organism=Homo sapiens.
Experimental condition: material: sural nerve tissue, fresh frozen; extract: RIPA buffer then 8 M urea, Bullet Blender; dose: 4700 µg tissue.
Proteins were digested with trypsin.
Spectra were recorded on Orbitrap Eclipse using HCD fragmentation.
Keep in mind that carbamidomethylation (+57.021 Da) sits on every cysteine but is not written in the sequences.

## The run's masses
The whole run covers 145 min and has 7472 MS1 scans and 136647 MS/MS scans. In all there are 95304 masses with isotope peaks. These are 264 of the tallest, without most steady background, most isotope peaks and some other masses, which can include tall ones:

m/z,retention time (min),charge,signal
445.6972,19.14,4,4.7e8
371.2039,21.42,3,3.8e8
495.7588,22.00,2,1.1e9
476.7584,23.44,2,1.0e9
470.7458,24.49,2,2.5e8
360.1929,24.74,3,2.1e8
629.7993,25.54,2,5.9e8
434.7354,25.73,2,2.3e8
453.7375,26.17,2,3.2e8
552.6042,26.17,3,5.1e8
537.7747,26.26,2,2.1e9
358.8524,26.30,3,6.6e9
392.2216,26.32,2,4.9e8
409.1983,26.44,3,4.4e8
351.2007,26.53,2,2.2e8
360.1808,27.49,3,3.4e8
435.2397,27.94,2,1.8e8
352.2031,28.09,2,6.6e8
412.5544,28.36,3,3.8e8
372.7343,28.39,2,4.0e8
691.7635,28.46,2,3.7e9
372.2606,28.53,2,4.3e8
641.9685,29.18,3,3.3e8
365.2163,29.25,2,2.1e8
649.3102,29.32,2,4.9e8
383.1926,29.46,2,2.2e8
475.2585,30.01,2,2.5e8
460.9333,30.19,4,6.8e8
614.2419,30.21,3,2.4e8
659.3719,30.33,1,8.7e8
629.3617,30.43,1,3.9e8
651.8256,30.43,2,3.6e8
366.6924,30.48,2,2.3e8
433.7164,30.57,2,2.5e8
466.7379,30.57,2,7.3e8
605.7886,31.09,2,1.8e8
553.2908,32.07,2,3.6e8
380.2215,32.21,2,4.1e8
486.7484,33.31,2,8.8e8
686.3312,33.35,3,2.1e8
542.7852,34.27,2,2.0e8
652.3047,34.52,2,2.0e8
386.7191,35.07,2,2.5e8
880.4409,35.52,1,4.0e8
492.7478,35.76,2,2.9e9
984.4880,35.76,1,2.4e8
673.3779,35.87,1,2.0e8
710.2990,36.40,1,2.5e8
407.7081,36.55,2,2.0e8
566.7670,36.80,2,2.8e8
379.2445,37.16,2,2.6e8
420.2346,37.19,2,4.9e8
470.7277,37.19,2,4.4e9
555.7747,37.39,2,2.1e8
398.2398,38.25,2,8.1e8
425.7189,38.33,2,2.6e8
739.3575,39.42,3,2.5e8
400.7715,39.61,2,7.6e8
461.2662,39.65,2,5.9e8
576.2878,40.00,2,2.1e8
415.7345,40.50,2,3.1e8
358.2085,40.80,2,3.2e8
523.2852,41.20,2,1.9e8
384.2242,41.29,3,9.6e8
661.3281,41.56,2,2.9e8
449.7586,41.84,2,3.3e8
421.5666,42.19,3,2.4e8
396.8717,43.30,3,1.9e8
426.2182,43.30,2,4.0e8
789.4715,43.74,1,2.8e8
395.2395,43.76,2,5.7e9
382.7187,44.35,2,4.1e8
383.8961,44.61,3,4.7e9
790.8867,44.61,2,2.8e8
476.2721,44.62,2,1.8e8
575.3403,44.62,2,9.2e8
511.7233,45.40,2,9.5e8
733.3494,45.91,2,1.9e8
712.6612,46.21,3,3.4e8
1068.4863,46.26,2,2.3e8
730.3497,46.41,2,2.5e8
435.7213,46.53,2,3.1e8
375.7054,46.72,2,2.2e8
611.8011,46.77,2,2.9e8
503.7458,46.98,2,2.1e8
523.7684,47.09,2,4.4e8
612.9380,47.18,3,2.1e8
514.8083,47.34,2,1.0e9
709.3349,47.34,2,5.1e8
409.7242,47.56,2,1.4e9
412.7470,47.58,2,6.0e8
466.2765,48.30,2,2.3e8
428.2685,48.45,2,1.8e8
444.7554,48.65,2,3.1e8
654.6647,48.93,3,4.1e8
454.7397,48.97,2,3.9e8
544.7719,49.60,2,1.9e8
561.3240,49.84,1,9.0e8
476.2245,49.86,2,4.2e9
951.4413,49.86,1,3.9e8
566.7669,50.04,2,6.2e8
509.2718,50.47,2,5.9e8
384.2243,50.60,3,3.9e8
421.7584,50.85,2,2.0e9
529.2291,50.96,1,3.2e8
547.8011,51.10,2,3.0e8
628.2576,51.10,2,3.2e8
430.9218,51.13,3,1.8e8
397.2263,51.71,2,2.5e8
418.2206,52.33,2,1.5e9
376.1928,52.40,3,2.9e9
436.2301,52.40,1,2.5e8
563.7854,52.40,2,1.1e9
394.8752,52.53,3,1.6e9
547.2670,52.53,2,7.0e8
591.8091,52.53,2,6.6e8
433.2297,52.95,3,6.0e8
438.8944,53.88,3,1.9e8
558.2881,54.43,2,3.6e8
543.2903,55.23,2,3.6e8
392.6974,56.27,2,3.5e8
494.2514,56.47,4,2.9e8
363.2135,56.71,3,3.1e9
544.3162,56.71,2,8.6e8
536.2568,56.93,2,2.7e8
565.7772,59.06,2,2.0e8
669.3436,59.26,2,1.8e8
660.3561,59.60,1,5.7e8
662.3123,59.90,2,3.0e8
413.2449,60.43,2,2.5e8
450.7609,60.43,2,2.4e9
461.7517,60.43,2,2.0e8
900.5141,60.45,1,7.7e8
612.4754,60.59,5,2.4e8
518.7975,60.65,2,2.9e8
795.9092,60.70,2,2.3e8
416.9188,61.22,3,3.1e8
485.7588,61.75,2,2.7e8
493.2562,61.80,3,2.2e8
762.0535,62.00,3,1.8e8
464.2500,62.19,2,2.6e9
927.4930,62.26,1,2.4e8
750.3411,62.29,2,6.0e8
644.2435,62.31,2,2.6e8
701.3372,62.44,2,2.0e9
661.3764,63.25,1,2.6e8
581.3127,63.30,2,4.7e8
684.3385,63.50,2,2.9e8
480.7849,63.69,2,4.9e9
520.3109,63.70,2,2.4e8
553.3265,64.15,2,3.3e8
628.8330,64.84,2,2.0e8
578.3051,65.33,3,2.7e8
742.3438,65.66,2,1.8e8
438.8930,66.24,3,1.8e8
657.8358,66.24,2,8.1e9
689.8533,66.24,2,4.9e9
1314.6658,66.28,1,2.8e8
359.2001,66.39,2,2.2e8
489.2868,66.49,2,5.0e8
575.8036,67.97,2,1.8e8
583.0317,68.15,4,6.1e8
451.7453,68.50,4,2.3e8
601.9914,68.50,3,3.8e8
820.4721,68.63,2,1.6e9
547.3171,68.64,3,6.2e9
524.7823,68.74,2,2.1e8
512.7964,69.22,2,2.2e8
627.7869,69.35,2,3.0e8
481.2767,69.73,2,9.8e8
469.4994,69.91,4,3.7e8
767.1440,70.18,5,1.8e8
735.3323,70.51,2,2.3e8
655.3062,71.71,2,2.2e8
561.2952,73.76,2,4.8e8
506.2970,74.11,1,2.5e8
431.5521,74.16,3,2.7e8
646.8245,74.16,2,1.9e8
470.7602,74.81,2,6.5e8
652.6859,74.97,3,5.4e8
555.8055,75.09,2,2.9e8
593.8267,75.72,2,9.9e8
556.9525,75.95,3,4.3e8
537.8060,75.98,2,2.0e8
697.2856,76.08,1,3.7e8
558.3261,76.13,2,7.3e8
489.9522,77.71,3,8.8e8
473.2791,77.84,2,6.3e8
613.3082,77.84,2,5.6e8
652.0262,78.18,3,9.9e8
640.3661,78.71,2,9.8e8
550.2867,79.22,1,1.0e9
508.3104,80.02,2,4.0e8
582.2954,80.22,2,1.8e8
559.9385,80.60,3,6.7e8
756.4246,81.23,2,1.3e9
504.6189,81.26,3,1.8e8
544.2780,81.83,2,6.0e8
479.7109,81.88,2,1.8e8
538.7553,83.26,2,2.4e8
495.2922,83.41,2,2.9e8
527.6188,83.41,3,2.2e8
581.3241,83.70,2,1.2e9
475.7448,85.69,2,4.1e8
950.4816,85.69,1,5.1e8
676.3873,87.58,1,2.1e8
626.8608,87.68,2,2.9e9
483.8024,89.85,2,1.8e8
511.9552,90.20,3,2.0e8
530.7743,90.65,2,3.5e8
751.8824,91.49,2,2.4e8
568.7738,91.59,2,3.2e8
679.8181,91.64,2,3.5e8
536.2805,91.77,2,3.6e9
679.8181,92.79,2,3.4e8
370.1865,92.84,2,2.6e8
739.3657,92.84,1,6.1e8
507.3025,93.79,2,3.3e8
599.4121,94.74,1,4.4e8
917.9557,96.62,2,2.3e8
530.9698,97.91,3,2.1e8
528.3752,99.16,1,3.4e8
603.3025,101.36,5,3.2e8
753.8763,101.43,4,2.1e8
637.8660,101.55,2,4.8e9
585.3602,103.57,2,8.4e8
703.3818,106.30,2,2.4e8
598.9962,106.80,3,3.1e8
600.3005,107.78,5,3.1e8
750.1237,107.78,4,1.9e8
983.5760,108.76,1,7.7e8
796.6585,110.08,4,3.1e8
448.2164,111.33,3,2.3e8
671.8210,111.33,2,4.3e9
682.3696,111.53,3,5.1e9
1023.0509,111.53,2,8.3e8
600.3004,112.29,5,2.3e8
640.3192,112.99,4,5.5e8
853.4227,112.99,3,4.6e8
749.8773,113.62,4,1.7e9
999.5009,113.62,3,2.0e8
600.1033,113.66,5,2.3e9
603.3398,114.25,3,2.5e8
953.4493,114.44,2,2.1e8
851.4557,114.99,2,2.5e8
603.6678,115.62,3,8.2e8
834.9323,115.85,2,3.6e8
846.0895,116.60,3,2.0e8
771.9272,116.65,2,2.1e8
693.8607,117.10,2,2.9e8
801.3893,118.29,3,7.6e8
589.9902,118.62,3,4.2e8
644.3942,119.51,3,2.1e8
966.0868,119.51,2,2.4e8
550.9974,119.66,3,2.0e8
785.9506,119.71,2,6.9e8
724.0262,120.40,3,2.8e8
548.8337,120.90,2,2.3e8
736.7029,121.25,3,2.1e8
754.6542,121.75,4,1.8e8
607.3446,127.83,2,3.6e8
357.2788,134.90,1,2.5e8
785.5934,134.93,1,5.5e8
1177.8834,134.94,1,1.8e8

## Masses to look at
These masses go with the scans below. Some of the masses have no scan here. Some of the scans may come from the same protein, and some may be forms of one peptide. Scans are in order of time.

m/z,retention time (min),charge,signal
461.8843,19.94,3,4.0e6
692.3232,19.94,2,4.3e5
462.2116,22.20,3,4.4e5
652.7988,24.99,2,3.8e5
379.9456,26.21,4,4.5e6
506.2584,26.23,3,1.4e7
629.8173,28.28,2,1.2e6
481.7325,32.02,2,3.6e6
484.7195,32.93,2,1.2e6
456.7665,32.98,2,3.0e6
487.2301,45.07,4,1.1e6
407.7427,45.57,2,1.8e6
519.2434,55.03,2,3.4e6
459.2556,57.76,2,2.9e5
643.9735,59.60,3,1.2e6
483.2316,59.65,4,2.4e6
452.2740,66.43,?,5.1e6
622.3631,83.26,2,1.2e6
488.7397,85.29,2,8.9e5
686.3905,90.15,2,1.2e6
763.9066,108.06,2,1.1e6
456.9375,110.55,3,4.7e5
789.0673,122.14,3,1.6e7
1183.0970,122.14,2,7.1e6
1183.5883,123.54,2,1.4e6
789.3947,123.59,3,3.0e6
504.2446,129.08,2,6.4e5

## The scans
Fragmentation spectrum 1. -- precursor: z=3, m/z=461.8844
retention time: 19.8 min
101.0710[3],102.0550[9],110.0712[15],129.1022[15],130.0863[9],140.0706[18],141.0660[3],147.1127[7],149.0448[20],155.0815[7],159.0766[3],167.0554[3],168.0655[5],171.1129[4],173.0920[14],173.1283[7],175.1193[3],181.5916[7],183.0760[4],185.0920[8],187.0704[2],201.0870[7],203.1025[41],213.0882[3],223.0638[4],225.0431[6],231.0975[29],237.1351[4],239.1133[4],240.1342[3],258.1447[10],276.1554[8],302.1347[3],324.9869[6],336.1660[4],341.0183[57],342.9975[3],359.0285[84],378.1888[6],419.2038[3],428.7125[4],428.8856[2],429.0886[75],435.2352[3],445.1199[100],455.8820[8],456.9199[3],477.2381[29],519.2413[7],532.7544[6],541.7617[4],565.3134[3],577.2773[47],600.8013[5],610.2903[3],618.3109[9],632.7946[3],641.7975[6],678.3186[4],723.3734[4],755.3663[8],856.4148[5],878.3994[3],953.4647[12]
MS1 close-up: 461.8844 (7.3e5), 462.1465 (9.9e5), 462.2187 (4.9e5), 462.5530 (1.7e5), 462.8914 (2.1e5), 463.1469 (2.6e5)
Proposed peptide: TEAEPTHVNEEK, 0.99
From: A-kinase anchor protein 12 (AKAP12, Q02952)
Fragment matches: E immonium at 102.0550, H immonium at 110.0712, y1-H2O at 129.1022, y1-NH3 at 130.0863, y1 at 147.1127, y3(2+) at 203.1025, b2-H2O at 213.0882, b2 at 231.0975, y2-H2O at 258.1447, y2 at 276.1554, b3 at 302.1347, internal PTH at 336.1660, y6(2+) at 378.1888, y7(2+) at 428.7125, internal PTHV at 435.2352, p-H2O(3+) at 455.8820, y8(2+) at 477.2381, y4 at 519.2413, y9-H2O(2+) at 532.7544, y9(2+) at 541.7617, y10(2+) at 577.2773, y5 at 618.3109, y11-H2O(2+) at 632.7946, y11(2+) at 641.7975, internal PTHVNE at 678.3186, y6 at 755.3663, y7 at 856.4148, y8 at 953.4647

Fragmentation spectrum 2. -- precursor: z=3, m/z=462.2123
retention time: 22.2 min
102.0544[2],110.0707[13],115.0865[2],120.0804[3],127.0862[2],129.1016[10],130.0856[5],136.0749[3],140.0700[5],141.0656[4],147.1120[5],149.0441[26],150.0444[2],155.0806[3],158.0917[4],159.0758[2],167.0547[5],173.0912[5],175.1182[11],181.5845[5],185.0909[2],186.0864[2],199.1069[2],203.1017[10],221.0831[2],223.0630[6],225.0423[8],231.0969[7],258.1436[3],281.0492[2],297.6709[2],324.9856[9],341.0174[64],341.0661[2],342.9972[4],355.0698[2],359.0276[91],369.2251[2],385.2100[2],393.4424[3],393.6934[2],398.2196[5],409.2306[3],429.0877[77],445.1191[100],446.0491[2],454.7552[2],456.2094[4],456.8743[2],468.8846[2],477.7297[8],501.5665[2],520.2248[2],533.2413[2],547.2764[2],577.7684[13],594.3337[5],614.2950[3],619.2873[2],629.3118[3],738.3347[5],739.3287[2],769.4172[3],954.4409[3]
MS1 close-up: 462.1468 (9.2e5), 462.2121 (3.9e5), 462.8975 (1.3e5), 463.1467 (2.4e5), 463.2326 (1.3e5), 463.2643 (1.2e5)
Against scan 1, this peptide measures about 0.98 Da heavier. Shared peaks include that scan's b2, y1 and y3(2+). Shifted by that mass, divided by the ion's charge: that scan's y4 to 520.2248, y5 to 619.2873, y8 to 954.4409, y8(2+) to 477.7297, y10(2+) to 577.7684.
Proposed peptide: TEAEPTHVN[+0.9840]EEK, 0.85; other, 0.15
From: A-kinase anchor protein 12 (AKAP12, Q02952)
Fragment matches: E immonium at 102.0544, H immonium at 110.0707, y1-H2O at 129.1016, y1-NH3 at 130.0856, y1 at 147.1120, y3(2+) at 203.1017, b2 at 231.0969, y2-H2O at 258.1436, p-H2O(3+) at 456.2094, y8(2+) at 477.7297, y4 at 520.2248, y9-H2O(2+) at 533.2413, y10(2+) at 577.7684, y5 at 619.2873, y6-H2O at 738.3347, y6-NH3 at 739.3287, y8 at 954.4409

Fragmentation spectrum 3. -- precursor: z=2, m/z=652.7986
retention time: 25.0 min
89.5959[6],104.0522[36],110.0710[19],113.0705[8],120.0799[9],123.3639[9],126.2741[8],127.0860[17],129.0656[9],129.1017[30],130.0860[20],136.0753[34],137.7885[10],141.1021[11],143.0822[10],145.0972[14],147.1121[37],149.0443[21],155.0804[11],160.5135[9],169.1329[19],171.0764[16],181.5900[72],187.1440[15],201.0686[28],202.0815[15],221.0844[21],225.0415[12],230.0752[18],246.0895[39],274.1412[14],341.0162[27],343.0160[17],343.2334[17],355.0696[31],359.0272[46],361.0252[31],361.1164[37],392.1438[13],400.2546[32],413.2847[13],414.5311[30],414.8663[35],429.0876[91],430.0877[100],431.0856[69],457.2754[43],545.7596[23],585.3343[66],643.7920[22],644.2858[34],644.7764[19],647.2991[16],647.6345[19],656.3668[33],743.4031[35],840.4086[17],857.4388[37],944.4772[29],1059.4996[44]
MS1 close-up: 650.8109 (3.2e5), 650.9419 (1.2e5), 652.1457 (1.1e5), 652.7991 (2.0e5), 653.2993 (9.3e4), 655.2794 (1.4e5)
Proposed peptide: MNDSNSAGAGGPVK, 0.99
From: Ras-related protein Rab-8B (RAB8B, Q92930)
Fragment matches: M immonium at 104.0522, y1-H2O at 129.1017, y1-NH3 at 130.0860, y1 at 147.1121, b2 at 246.0895, y3 at 343.2334, b3 at 361.1164, y4 at 400.2546, y5 at 457.2754, y7 at 585.3343, p-H2O(2+) at 643.7920, p-NH3(2+) at 644.2858, y8 at 656.3668, y9 at 743.4031, y10 at 857.4388, y11 at 944.4772, y12 at 1059.4996

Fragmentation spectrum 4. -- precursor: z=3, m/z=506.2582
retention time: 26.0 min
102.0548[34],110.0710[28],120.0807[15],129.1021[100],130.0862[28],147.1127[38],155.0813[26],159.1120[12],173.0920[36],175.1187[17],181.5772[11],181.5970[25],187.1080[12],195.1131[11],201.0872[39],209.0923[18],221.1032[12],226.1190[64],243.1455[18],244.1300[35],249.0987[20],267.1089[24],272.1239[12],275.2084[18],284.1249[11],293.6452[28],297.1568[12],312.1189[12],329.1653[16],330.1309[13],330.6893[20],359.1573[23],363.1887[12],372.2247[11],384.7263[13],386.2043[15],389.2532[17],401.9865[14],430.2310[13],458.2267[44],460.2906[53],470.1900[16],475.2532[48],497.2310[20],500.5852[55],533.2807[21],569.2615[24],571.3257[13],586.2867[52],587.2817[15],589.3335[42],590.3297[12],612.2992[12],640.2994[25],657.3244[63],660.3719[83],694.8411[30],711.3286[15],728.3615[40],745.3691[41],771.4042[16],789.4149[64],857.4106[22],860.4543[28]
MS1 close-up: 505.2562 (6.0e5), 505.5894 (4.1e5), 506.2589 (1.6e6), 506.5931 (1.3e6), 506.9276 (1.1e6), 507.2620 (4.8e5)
Proposed peptide: KDDVQAAEAEANKK, 0.99
From: Neuromodulin (GAP43, P17677)
Fragment matches: E immonium at 102.0548, y1-H2O at 129.1021, y1-NH3 at 130.0862, y1 at 147.1127, internal AE-CO at 173.0920, internal AE at 201.0872, b4-NH3(2+) at 221.1032, b2-H2O at 226.1190, internal NK at 243.1455, b2 at 244.1300, internal AAE at 272.1239, y2 at 275.2084, b5(2+) at 293.6452, b6(2+) at 329.1653, internal DDV at 330.1309, y6(2+) at 330.6893, b3 at 359.1573, y3-NH3 at 372.2247, y7-H2O(2+) at 386.2043, y3 at 389.2532, a4 at 430.2310, b4 at 458.2267, y4 at 460.2906, p-NH3(3+) at 500.5852, b5-NH3 at 569.2615, y5-H2O at 571.3257, b5 at 586.2867, y5 at 589.3335, b6-NH3 at 640.2994, b6 at 657.3244, y6 at 660.3719, y13(2+) at 694.8411, b7-NH3 at 711.3286, b7 at 728.3615, y7-H2O at 771.4042, y7 at 789.4149, b8 at 857.4106, y8 at 860.4543

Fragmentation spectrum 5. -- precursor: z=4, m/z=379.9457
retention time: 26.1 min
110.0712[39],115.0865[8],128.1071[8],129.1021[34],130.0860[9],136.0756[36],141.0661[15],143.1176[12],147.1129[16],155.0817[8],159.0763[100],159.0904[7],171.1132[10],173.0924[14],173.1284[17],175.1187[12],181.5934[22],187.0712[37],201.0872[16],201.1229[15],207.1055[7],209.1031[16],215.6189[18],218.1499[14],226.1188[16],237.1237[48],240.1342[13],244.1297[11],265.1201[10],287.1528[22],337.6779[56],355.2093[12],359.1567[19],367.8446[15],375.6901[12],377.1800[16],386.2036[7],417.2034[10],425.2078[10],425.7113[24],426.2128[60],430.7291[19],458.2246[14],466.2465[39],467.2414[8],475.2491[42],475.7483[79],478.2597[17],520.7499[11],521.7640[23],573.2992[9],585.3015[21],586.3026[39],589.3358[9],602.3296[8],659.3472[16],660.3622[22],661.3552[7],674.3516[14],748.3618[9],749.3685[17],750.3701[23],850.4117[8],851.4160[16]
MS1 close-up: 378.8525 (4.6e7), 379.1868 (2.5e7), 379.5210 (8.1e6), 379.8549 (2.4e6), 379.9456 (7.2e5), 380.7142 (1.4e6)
The same neutral mass as scan 4, in a different charge state and at about the same time. Recurring here: that scan's b2, b3, b4, y1, y5 and y6.
Proposed peptide: KDDVQAAEAEANKK, 0.99
From: Neuromodulin (GAP43, P17677)
Fragment matches: y1-H2O at 129.1021, y1-NH3 at 130.0860, y1 at 147.1129, b2-H2O at 226.1188, b2 at 244.1297, b3 at 359.1567, p-NH3(4+) at 375.6901, y7-H2O(2+) at 386.2036, y8(2+) at 430.7291, b4 at 458.2246, y9(2+) at 466.2465, y10-NH3(2+) at 521.7640, y5 at 589.3358, y6 at 660.3622

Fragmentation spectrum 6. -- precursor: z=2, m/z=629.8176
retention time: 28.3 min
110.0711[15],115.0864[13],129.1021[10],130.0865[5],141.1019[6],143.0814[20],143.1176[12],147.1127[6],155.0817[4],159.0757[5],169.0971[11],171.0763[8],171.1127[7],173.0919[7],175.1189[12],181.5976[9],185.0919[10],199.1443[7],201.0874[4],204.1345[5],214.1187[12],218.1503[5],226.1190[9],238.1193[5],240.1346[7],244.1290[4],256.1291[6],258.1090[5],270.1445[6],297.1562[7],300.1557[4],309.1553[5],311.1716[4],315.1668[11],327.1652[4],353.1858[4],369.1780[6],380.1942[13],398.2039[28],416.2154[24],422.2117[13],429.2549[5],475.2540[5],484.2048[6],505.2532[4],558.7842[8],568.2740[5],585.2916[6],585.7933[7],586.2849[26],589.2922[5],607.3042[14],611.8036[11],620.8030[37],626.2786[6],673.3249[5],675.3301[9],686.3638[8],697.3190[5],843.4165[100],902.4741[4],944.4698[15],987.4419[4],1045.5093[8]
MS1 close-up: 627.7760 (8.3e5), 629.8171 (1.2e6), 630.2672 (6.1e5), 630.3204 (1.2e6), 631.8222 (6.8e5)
Proposed peptide: AAATTPAAEDAAAK, 0.99
From: Neuromodulin (GAP43, P17677)
Fragment matches: a2 at 115.0864, y1-H2O at 129.1021, y1-NH3 at 130.0865, internal PA-CO at 141.1019, b2 at 143.0814, y1 at 147.1127, internal AT-H2O at 155.0817, internal PA at 169.0971, internal AT at 173.0919, internal AE at 201.0874, b3 at 214.1187, y2 at 218.1503, internal AAT-H2O at 226.1190, internal PAA at 240.1346, internal AAT at 244.1290, internal DAA at 258.1090, internal TPA at 270.1445, b4-H2O at 297.1562, internal TTP at 300.1557, b4 at 315.1668, internal PAAE at 369.1780, b5-H2O at 398.2039, b5 at 416.2154, y9(2+) at 422.2117, y5 at 475.2540, internal PAAED at 484.2048, y12(2+) at 558.7842, y13-H2O(2+) at 585.2916, y13-H2O(2+) isotope at 585.7933, y6-H2O at 586.2849, y7 at 675.3301, y9 at 843.4165, y10 at 944.4698, y11 at 1045.5093

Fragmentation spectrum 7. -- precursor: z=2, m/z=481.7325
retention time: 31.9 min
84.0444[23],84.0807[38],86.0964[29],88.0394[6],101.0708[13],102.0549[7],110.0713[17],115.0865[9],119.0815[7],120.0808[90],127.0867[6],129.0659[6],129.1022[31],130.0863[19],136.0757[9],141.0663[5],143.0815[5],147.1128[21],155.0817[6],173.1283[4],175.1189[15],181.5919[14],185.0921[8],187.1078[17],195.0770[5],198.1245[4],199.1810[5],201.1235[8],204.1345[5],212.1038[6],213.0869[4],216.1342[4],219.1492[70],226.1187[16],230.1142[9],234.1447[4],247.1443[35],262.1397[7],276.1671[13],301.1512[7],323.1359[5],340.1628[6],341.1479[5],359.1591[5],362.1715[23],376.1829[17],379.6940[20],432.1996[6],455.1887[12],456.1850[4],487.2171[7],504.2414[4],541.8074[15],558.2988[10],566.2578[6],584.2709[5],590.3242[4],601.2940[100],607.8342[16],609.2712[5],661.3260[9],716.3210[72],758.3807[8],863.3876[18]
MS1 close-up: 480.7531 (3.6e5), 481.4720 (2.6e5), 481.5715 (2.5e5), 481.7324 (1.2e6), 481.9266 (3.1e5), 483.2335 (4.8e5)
Proposed peptide: VFDPQNDK, 0.99
From: Actin-related protein 2/3 complex subunit 3 (ARPC3, O15145)
Fragment matches: Q-NH3 immonium at 84.0444, K-NH3 immonium at 84.0807, D immonium at 88.0394, Q immonium at 101.0708, F immonium at 120.0808, y1-H2O at 129.1022, y1-NH3 at 130.0863, y1 at 147.1128, internal DP-CO at 185.0921, internal PQ-CO at 198.1245, internal DP at 213.0869, a2 at 219.1492, internal PQ at 226.1187, b2 at 247.1443, y2 at 262.1397, y5(2+) at 301.1512, internal PQN at 340.1628, internal DPQ at 341.1479, y3-NH3 at 359.1591, b3 at 362.1715, y3 at 376.1829, y7(2+) at 432.1996, internal DPQN at 455.1887, y4-NH3 at 487.2171, y4 at 504.2414, y5-NH3 at 584.2709, y5 at 601.2940, y6 at 716.3210, y7 at 863.3876

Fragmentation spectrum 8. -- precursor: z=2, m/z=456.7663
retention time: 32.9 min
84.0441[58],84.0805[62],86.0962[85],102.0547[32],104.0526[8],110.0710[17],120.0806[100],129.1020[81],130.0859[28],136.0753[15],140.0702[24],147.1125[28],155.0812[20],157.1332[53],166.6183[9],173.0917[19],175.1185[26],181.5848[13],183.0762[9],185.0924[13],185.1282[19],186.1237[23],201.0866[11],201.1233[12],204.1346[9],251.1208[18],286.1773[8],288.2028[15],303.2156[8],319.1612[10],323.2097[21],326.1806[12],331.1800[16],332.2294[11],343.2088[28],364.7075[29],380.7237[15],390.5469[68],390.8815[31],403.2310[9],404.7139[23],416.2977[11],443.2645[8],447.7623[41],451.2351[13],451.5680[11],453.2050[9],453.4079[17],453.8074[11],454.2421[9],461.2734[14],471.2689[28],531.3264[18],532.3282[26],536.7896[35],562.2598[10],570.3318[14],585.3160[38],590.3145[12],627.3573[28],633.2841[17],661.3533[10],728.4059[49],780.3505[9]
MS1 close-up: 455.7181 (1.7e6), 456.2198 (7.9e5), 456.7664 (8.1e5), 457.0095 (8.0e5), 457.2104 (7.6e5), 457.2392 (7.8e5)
Proposed peptide: ALTGVQPAR, 0.95
From: Ubiquitin carboxyl-terminal hydrolase 14 (USP14, P54578)
Fragment matches: Q-NH3 immonium at 84.0441, L/I immonium at 86.0962, a2 at 157.1332, y1 at 175.1185, b2 at 185.1282, b3 at 286.1773, y3-NH3 at 326.1806, y3 at 343.2088, y7(2+) at 364.7075, p-H2O(2+) at 447.7623, y4-NH3 at 454.2421, y4 at 471.2689, b6 at 570.3318, y6 at 627.3573, y7 at 728.4059

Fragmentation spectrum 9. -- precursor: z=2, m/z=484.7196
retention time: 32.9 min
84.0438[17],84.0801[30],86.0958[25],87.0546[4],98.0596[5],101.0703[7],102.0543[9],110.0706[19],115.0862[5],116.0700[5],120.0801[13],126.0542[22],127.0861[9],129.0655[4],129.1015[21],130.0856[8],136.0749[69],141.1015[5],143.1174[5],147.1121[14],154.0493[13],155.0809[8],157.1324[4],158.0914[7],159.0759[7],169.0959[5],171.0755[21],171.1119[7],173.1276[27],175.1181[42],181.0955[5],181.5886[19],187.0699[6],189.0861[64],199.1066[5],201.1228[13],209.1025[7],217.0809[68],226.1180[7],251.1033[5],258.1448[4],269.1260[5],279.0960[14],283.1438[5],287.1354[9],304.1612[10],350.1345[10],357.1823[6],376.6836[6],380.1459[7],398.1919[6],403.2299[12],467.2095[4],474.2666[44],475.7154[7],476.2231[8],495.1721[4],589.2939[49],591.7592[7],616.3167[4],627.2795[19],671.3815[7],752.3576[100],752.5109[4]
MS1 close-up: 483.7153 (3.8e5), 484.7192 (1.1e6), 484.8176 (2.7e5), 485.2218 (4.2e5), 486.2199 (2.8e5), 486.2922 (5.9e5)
Proposed peptide: SEYDAVER, 0.99
From: A-kinase anchor protein 12 (AKAP12, Q02952)
Fragment matches: E-H2O immonium at 84.0438, E immonium at 102.0543, Y immonium at 136.0749, internal AV-CO at 143.1174, y1-NH3 at 158.0914, internal DA-CO at 159.0759, internal AV at 171.1119, y1 at 175.1181, internal DA at 187.0699, a2 at 189.0861, b2 at 217.0809, internal YD-CO at 251.1033, internal YD at 279.0960, y2-NH3 at 287.1354, y2 at 304.1612, internal YDA at 350.1345, y6(2+) at 376.6836, b3 at 380.1459, y3 at 403.2299, y4 at 474.2666, p-H2O(2+) at 475.7154, b4 at 495.1721, y5 at 589.2939, y6 at 752.3576

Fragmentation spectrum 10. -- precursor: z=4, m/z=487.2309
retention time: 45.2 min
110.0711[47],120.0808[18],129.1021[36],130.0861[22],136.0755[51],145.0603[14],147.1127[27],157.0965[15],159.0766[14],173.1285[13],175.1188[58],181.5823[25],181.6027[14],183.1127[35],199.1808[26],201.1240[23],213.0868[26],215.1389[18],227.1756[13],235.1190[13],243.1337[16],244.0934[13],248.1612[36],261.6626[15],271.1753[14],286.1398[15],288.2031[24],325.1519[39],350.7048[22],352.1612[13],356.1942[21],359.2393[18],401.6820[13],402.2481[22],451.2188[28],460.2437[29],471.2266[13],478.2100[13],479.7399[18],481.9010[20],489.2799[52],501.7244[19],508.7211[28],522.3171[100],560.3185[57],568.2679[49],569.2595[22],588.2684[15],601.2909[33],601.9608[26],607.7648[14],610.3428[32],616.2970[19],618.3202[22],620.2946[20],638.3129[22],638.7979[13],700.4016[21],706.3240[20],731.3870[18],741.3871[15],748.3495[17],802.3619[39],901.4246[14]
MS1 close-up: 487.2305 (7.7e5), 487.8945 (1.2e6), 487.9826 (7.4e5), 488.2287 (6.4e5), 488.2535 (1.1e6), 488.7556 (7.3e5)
Proposed peptide: SGVYQHVTGEM[+15.9949]MGGHAIR, 0.90; SGVYQHVTGEMM[+15.9949]GGHAIR, 0.10
From: Cathepsin B (CTSB, P07858)
Fragment matches (top candidate): H immonium at 110.0711, Y immonium at 136.0755, b2 at 145.0603, y1 at 175.1188, y2-NH3 at 271.1753, y2 at 288.2031, y3 at 359.2393, y16(4+) at 451.2188, y13(3+) at 471.2266, y15(3+) at 568.2679, y11(2+) at 588.2684, y16(3+) at 601.2909, y6 at 610.3428, y17(3+) at 620.2946, y13(2+) at 706.3240, y7 at 741.3871, y16(2+) at 901.4246
Probably co-isolated: KATDAEADVASLNR, 3+, precursor 487.58. Ions: y3 at 402.2481, y4 at 489.2799, y5 at 560.3185, b6 at 616.2970, b8 at 802.3619

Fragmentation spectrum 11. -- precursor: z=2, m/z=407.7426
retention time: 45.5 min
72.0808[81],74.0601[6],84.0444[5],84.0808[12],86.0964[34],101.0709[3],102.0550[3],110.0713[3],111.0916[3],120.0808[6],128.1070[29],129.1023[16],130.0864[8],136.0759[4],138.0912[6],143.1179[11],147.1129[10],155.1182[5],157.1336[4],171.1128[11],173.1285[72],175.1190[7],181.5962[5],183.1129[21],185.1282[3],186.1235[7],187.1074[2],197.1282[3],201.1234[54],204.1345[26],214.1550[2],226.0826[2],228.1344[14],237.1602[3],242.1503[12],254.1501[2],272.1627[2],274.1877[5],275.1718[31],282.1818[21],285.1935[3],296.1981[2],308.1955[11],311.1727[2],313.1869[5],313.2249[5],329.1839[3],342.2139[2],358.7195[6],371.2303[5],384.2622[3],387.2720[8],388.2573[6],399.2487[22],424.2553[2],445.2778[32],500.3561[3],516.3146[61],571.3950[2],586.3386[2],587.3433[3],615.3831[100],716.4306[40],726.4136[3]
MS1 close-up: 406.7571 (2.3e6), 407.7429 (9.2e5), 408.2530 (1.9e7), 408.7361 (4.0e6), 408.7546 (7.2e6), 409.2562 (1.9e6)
Proposed peptide: NLALQQK, 0.85; other, 0.15
From: Uncharacterized protein C1orf167 (C1orf167, Q5SNV9)
Fragment matches: Q-NH3 immonium at 84.0444, K-NH3 immonium at 84.0808, L/I immonium at 86.0964, Q immonium at 101.0709, y1-H2O at 129.1023, y1-NH3 at 130.0864, y1 at 147.1129, b2 at 228.1344, y2 at 275.1718, y4 at 516.3146

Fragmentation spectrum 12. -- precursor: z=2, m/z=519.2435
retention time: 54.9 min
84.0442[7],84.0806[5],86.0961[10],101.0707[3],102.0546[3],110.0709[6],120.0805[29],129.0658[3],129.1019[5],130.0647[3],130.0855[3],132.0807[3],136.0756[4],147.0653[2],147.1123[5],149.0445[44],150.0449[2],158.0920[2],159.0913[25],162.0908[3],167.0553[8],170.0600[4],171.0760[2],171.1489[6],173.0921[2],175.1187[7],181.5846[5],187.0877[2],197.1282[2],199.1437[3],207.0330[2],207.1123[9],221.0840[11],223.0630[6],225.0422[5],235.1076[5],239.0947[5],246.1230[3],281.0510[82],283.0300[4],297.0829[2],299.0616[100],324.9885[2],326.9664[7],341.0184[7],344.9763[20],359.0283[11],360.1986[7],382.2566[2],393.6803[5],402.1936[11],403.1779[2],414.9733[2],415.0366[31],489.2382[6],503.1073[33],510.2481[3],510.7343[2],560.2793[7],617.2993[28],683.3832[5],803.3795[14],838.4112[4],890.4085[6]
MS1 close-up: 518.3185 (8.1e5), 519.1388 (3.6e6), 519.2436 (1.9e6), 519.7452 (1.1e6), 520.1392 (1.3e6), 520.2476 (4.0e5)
Proposed peptide: FSWGAEGQR, 0.99
From: Myelin basic protein (MBP, P02686)
Fragment matches: E-H2O immonium at 84.0442, Q immonium at 101.0707, E immonium at 102.0546, F immonium at 120.0805, y1-NH3 at 158.0920, W immonium at 159.0913, y1 at 175.1187, a2 at 207.1123, b2 at 235.1076, y3 at 360.1986, y7-NH3(2+) at 393.6803, y7(2+) at 402.1936, b3-H2O at 403.1779, y4 at 489.2382, p-NH3(2+) at 510.7343, y5 at 560.2793, y6 at 617.2993, y7 at 803.3795, y8 at 890.4085

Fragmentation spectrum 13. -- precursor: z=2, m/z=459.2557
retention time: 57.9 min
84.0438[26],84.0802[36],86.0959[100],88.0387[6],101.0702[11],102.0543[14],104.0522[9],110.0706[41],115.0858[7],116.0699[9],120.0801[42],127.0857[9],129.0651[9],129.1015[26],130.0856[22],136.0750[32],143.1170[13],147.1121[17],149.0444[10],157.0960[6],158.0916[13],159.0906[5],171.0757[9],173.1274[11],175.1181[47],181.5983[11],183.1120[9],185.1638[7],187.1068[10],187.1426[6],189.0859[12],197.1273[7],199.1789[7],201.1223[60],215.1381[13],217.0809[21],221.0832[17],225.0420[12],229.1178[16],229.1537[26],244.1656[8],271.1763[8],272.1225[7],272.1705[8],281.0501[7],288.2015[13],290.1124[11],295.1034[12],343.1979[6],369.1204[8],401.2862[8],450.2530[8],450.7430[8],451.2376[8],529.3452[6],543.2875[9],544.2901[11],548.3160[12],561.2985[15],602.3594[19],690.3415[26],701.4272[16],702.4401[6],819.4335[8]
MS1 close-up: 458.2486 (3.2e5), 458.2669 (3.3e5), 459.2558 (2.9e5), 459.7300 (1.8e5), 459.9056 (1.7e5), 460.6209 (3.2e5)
Proposed peptide: TDVNSILR, 0.98
From: Bifunctional glutamate/proline--tRNA ligase (EPRS1, P07814)
Fragment matches: L/I immonium at 86.0959, D immonium at 88.0387, y1-NH3 at 158.0916, y1 at 175.1181, a2 at 189.0859, b2 at 217.0809, y2-NH3 at 271.1763, y2 at 288.2015, y3 at 401.2862, p-H2O(2+) at 450.2530, p-NH3(2+) at 450.7430, y5 at 602.3594, y6 at 701.4272

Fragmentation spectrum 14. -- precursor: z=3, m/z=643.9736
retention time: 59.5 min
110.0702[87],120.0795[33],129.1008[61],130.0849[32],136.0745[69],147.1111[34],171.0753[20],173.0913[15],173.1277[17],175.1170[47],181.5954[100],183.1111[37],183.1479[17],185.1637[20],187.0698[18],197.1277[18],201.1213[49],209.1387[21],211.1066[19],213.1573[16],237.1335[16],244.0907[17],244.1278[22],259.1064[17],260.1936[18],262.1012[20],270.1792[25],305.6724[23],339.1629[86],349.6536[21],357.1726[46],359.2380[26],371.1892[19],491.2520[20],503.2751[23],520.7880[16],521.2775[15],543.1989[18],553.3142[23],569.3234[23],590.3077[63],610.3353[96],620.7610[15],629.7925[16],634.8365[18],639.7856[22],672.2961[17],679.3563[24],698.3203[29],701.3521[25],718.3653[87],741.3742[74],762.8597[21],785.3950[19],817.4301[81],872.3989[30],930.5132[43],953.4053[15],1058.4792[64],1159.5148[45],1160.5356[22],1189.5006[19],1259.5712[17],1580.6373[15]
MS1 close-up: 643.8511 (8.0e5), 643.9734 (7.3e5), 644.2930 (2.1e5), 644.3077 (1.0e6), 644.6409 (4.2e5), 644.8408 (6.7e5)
Compared with scan 10, the neutral mass is about 16.00 Da lighter. Shared peaks include scan 10's y1, y3, y6 and y7. Moved by the same mass, divided by the ion's charge: that scan's y13(2+) to 698.3203.
Proposed peptide: SGVYQHVTGEMMGGHAIR, 0.90
From: Cathepsin B (CTSB, P07858)
Fragment matches: H immonium at 110.0702, Y immonium at 136.0745, y1 at 175.1170, b3 at 244.1278, y6(2+) at 305.6724, y3 at 359.2380, y7(2+) at 371.1892, y5 at 553.3142, y6 at 610.3353, y12(2+) at 629.7925, b6 at 672.2961, y13(2+) at 698.3203, y7 at 741.3742, b10 at 1058.4792, y11 at 1159.5148, b11 at 1189.5006

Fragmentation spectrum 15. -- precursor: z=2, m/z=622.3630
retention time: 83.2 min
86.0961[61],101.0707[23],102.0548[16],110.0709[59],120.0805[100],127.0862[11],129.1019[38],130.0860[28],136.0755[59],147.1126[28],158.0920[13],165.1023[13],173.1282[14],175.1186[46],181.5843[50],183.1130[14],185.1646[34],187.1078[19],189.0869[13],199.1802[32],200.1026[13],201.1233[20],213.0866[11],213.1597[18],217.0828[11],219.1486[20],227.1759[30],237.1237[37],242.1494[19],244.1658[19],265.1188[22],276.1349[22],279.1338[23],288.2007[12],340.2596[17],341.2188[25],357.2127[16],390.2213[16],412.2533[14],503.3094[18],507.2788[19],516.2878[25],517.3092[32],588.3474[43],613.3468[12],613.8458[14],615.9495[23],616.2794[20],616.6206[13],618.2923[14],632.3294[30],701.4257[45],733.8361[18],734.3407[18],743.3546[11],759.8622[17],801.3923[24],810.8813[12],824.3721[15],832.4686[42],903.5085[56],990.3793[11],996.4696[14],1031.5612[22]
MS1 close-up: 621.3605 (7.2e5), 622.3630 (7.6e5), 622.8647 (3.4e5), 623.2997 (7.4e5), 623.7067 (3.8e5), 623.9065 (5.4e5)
Proposed peptide: VLQAMLATQLR, 0.99
From: Glypican-1 (GPC1, P35052)
Fragment matches: L/I immonium at 86.0961, Q immonium at 101.0707, y1-NH3 at 158.0920, y1 at 175.1186, a2 at 185.1646, b2 at 213.1597, y2 at 288.2007, b3 at 341.2188, b4 at 412.2533, y9-H2O(2+) at 507.2788, y9(2+) at 516.2878, y4 at 517.3092, y5 at 588.3474, p-H2O(2+) at 613.3468, p-NH3(2+) at 613.8458, y6 at 701.4257, y7 at 832.4686, y8 at 903.5085, y9 at 1031.5612

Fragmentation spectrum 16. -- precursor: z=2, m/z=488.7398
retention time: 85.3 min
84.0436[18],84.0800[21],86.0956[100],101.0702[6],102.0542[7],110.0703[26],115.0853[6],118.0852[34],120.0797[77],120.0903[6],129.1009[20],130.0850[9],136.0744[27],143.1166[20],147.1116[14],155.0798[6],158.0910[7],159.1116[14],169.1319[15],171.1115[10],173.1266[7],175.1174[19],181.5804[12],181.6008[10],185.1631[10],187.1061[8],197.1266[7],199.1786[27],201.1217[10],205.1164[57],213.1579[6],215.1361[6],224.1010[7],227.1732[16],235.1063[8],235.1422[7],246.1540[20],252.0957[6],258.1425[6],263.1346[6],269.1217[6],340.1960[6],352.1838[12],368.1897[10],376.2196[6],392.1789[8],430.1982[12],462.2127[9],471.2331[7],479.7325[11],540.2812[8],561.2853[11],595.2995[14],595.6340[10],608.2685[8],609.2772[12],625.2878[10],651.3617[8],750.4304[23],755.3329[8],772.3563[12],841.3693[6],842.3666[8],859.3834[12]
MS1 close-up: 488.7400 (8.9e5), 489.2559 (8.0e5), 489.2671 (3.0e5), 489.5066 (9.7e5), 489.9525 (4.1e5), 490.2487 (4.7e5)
Proposed peptide: NGPVEGAFSV, 0.99
From: Cathepsin B (CTSB, P07858)
Fragment matches: E-H2O immonium at 84.0436, E immonium at 102.0542, y1 at 118.0852, F immonium at 120.0797, y2-H2O at 187.1061, y2 at 205.1164, b3-NH3 at 252.0957, b3 at 269.1217, a4 at 340.1960, y3 at 352.1838, b4 at 368.1897, p-H2O(2+) at 479.7325, y6 at 609.2772, b7 at 625.2878, b8-NH3 at 755.3329, b8 at 772.3563, b9-H2O at 841.3693, b9-NH3 at 842.3666, b9 at 859.3834

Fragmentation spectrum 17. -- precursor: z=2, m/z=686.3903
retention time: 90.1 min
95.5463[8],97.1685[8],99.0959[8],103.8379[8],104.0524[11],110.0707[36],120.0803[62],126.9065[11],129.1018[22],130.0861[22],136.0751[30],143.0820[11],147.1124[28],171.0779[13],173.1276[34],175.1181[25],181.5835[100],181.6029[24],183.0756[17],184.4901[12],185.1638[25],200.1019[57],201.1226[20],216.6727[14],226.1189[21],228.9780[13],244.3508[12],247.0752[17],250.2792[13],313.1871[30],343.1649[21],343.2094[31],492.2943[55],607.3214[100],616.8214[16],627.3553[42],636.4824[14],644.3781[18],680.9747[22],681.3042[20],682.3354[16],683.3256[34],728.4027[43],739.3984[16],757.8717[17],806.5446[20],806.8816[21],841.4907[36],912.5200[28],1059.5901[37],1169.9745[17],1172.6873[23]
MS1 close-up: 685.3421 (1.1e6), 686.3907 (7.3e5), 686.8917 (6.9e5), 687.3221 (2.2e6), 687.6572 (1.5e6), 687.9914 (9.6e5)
Against scan 8, this peptide measures about 459.25 Da heavier. Recurring here: scan 8's y1, y3, y6 and y7. Moved by the same mass: that scan's b2 to 644.3781 (b6 here).
Proposed peptide: AQLFALTGVQPAR, 0.99
From: Ubiquitin carboxyl-terminal hydrolase 14 (USP14, P54578)
Fragment matches: F immonium at 120.0803, y1 at 175.1181, b2-NH3 at 183.0756, b2 at 200.1019, b3 at 313.1871, y3 at 343.2094, y6 at 627.3553, b6 at 644.3781, y7 at 728.4027, y8 at 841.4907, y9 at 912.5200, y10 at 1059.5901, y11 at 1172.6873

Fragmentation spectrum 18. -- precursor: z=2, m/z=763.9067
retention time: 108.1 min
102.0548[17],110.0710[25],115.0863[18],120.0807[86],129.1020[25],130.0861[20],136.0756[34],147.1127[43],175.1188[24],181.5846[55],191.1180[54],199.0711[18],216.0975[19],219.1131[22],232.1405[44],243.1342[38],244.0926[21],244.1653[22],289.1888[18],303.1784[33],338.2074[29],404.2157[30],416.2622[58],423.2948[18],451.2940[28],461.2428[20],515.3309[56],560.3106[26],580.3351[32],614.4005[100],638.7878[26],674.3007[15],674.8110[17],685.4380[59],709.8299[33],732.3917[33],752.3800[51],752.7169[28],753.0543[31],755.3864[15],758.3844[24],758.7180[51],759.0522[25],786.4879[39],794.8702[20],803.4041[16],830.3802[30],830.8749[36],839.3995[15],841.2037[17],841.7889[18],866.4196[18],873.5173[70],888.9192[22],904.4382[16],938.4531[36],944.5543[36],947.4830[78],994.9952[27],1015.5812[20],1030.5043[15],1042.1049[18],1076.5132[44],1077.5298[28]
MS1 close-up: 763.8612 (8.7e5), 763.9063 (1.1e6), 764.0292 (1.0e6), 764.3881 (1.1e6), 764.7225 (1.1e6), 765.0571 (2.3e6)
Proposed peptide: [-17.0265]-QLLLESQSQLDAAK, 0.99
From: Ribosome-binding protein 1 (RRBP1, Q9P2E9)
Fragment matches: E immonium at 102.0548, y1-H2O at 129.1020, y1-NH3 at 130.0861, y1 at 147.1127, y3 at 289.1888, b3 at 338.2074, y4 at 404.2157, a4 at 423.2948, b4 at 451.2940, b5 at 580.3351, y7 at 732.3917, p-NH3(2+) at 755.3864, y9 at 947.4830, y10 at 1076.5132
Probably co-isolated: AFLEVNEEGSEAAASTAVVIAGR, 3+, precursor 764.39. Ions: y1 at 175.1188, b2 at 219.1131, y2 at 232.1405, y3 at 303.1784, y4 at 416.2622, b4 at 461.2428, y5 at 515.3309, b5 at 560.3106, y6 at 614.4005, y7 at 685.4380, y8 at 786.4879, y9 at 873.5173, y10 at 944.5543

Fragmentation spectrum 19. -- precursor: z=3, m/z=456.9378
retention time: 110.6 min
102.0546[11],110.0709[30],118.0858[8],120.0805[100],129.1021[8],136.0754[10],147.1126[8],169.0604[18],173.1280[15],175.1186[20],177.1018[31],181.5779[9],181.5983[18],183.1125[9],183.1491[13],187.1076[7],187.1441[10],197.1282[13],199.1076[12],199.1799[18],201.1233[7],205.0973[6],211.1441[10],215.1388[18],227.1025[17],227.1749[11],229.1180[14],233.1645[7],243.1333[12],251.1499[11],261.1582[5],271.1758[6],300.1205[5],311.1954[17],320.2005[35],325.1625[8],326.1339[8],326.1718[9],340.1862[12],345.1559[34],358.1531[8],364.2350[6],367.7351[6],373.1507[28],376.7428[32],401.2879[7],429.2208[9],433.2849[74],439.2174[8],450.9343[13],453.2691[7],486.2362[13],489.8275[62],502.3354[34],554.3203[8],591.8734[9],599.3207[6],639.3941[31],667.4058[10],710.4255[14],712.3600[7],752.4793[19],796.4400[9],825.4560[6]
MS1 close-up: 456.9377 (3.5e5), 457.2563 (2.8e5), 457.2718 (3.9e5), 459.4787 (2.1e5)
Proposed peptide: EGGFLLLHTLLR, 0.99
From: Fatty acid synthase (FASN, P49327)
Fragment matches: a1 at 102.0546, H immonium at 110.0709, F immonium at 120.0805, b2-H2O at 169.0604, y1 at 175.1186, internal GF-CO at 177.1018, internal TL-CO at 187.1441, internal TL-H2O at 197.1282, internal LL-CO at 199.1799, internal GF at 205.0973, internal TL at 215.1388, internal LL at 227.1749, internal FL-CO at 233.1645, internal LH at 251.1499, internal FL at 261.1582, y2-NH3 at 271.1758, y5-H2O(2+) at 311.1954, y5(2+) at 320.2005, internal LLH at 364.2350, y6-H2O(2+) at 367.7351, b4-H2O at 373.1507, y6(2+) at 376.7428, y3 at 401.2879, y7(2+) at 433.2849, p-H2O(3+) at 450.9343, b5-H2O at 486.2362, y8(2+) at 489.8275, y4 at 502.3354, y10(2+) at 591.8734, b6-H2O at 599.3207, y5 at 639.3941, y6 at 752.4793

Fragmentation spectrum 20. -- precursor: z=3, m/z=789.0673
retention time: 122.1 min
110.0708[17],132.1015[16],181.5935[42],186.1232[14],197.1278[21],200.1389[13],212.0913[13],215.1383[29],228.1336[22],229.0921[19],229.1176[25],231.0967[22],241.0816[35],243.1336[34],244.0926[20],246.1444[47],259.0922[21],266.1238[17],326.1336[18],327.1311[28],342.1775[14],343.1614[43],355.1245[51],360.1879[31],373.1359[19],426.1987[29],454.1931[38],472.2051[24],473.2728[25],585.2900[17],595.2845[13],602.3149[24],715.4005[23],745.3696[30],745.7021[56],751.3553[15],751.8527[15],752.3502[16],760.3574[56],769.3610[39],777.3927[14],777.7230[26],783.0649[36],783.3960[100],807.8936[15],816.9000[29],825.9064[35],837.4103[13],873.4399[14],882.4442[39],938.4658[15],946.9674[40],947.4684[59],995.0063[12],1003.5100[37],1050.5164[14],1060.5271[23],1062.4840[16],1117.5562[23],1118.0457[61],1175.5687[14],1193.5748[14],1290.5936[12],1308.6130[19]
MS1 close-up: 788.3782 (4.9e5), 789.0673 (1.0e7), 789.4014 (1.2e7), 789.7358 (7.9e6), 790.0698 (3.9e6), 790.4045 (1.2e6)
Proposed peptide: EENVEIHQTLDQTLLELNNL, 0.99
From: Isoform 2 of Tropomyosin beta chain (TPM2, P07951-2) (or a close relative)
Fragment matches: H immonium at 110.0708, y1 at 132.1015, internal TL-H2O at 197.1278, internal TL at 215.1383, y2-H2O at 228.1336, internal NN at 229.0921, y2-NH3 at 229.1176, a2 at 231.0967, b2-H2O at 241.0816, internal EI at 243.1336, internal EN at 244.0926, y2 at 246.1444, b2 at 259.0922, internal HQ at 266.1238, y3-H2O at 342.1775, y3-NH3 at 343.1614, b3-H2O at 355.1245, y3 at 360.1879, b3 at 373.1359, b7(2+) at 426.1987, b4-H2O at 454.1931, b4 at 472.2051, y4 at 473.2728, y5-NH3 at 585.2900, y5 at 602.3149, y6 at 715.4005, b13-H2O(2+) at 760.3574, b13(2+) at 769.3610, p-H2O(3+) at 783.0649, p-NH3(3+) at 783.3960, b14-H2O(2+) at 816.9000, b14(2+) at 825.9064, b15-H2O(2+) at 873.4399, b15(2+) at 882.4442, b16(2+) at 946.9674, b16(2+) isotope at 947.4684, b17-NH3(2+) at 995.0063, b17(2+) at 1003.5100, b18(2+) at 1060.5271, b9-H2O at 1062.4840, b19(2+) at 1117.5562, b10-H2O at 1175.5687, b10 at 1193.5748, b11-H2O at 1290.5936, b11 at 1308.6130

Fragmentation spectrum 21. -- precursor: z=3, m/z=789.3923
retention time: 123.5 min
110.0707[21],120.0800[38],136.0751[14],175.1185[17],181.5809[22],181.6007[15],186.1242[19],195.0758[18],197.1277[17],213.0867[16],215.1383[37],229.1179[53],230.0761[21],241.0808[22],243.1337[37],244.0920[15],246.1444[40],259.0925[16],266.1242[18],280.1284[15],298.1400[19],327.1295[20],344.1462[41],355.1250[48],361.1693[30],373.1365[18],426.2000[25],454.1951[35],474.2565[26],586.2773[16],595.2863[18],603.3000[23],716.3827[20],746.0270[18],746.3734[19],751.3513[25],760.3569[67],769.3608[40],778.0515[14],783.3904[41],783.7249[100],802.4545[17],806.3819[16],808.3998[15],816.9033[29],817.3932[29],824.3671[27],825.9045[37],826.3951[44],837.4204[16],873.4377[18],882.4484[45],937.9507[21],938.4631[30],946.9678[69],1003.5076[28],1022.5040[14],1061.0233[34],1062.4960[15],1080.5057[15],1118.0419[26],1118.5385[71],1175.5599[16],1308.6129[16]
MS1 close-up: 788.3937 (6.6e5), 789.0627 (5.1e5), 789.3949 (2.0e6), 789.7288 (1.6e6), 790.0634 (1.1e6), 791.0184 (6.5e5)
Relative to scan 20, the neutral mass is about 0.97 Da heavier. Recurring here: that scan's b7(2+), b11, b13(2+), b14(2+), b15(2+), b16(2+), b17(2+) and y2. Shifted by that mass, divided by the ion's charge: that scan's b18(2+) to 1061.0233, b19(2+) to 1118.0419, y3 to 361.1693, y4 to 474.2565, y5 to 603.3000.
Proposed peptide: EENVEIHQTLDQTLLELN[+0.9840]NL, 0.95
From: Isoform 2 of Tropomyosin beta chain (TPM2, P07951-2) (or a close relative)
Fragment matches: H immonium at 110.0707, internal TL-H2O at 197.1277, internal TL at 215.1383, y2-NH3 at 229.1179, internal N[+0.9840]N at 230.0761, b2-H2O at 241.0808, internal EI at 243.1337, internal EN at 244.0920, y2 at 246.1444, b2 at 259.0925, internal HQ at 266.1242, y3-NH3 at 344.1462, b3-H2O at 355.1250, y3 at 361.1693, b3 at 373.1365, b7(2+) at 426.2000, b4-H2O at 454.1951, y4 at 474.2565, y5-NH3 at 586.2773, y5 at 603.3000, y6 at 716.3827, b13-H2O(2+) at 760.3569, b13(2+) at 769.3608, p-H2O(3+) at 783.3904, p-NH3(3+) at 783.7249, b14-H2O(2+) at 816.9033, b14-NH3(2+) at 817.3932, b14(2+) at 825.9045, b15-H2O(2+) at 873.4377, b15(2+) at 882.4484, b16-H2O(2+) at 937.9507, b16-NH3(2+) at 938.4631, b16(2+) at 946.9678, b17(2+) at 1003.5076, b18(2+) at 1061.0233, b9-H2O at 1062.4960, b9 at 1080.5057, b19(2+) at 1118.0419, b10-H2O at 1175.5599, b11 at 1308.6129

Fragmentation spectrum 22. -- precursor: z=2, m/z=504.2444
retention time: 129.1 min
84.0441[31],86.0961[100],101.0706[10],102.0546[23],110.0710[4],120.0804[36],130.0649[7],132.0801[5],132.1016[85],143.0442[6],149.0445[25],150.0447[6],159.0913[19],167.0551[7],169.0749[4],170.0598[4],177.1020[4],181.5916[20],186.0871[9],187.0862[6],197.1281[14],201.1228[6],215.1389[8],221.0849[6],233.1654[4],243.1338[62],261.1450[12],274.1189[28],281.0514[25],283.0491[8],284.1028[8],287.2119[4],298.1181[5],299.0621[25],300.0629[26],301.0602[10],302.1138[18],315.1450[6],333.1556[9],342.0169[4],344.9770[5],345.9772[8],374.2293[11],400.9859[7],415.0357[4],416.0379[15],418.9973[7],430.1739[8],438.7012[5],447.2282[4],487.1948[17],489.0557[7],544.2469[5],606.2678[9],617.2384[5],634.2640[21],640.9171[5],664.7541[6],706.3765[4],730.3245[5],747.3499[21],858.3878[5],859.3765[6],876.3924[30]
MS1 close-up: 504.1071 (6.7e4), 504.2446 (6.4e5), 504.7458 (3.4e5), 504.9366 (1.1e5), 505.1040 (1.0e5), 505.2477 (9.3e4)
Proposed peptide: DWQGFLEL, 0.99
From: Glutathione S-transferase omega-1 (GSTO1, P78417)
Fragment matches: E-H2O immonium at 84.0441, L/I immonium at 86.0961, Q immonium at 101.0706, E immonium at 102.0546, F immonium at 120.0804, y1 at 132.1016, W immonium at 159.0913, internal QG at 186.0871, y2-H2O at 243.1338, y2 at 261.1450, a2 at 274.1189, b2-H2O at 284.1028, b2 at 302.1138, internal WQ at 315.1450, internal QGF at 333.1556, y3 at 374.2293, b3 at 430.1739, internal GFLE at 447.2282, b4 at 487.1948, a5 at 606.2678, b5-NH3 at 617.2384, b5 at 634.2640, y6 at 706.3765, b6-NH3 at 730.3245, b6 at 747.3499, b7-H2O at 858.3878, b7 at 876.3924

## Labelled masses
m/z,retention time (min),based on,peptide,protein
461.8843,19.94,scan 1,TEAEPTHVNEEK,AKAP12
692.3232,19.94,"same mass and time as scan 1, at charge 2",TEAEPTHVNEEK,AKAP12
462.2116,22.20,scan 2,TEAEPTHVN[+0.9840]EEK,AKAP12
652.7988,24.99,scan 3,MNDSNSAGAGGPVK,RAB8B
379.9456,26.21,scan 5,KDDVQAAEAEANKK,GAP43
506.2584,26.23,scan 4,KDDVQAAEAEANKK,GAP43
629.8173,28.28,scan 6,AAATTPAAEDAAAK,GAP43
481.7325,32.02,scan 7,VFDPQNDK,ARPC3
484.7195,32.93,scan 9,SEYDAVER,AKAP12
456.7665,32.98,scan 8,ALTGVQPAR,USP14
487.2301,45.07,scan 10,SGVYQHVTGEM[+15.9949]MGGHAIR (site uncertain),CTSB
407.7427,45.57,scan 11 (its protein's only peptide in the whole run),NLALQQK,C1orf167 (rests on one peptide)
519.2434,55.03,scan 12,FSWGAEGQR,MBP
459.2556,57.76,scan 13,TDVNSILR,EPRS1
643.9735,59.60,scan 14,SGVYQHVTGEMMGGHAIR,CTSB
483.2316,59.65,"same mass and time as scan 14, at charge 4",SGVYQHVTGEMMGGHAIR,CTSB
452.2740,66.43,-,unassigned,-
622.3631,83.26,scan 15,VLQAMLATQLR,GPC1
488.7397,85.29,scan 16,NGPVEGAFSV,CTSB
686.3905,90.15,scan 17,AQLFALTGVQPAR,USP14
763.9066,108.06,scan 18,[-17.0265]-QLLLESQSQLDAAK,RRBP1
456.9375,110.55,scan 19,EGGFLLLHTLLR,FASN
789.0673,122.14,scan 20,EENVEIHQTLDQTLLELNNL,TPM2 (or a close relative)
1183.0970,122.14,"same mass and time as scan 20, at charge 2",EENVEIHQTLDQTLLELNNL,TPM2 (or a close relative)
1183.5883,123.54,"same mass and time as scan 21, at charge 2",EENVEIHQTLDQTLLELN[+0.9840]NL,TPM2 (or a close relative)
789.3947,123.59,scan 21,EENVEIHQTLDQTLLELN[+0.9840]NL,TPM2 (or a close relative)
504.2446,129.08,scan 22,DWQGFLEL,GSTO1

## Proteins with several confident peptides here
- Scans 1, 2 and 9: 2 peptides of A-kinase anchor protein 12 (AKAP12, Q02952). These scans cover residues 850-857 and 1346-1357 of its 1782 residues.
- Scans 4, 5 and 6: 2 peptides of Neuromodulin (GAP43, P17677). These scans cover residues 56-69 and 177-190 of its 238 residues.
- Scans 8 and 17: 2 peptides of Ubiquitin carboxyl-terminal hydrolase 14 (USP14, P54578). These scans cover residues 31-43 of its 494 residues.
- Scans 10, 14 and 16: 2 peptides of Cathepsin B (CTSB, P07858). These scans cover residues 246-255 and 264-281 of its 339 residues.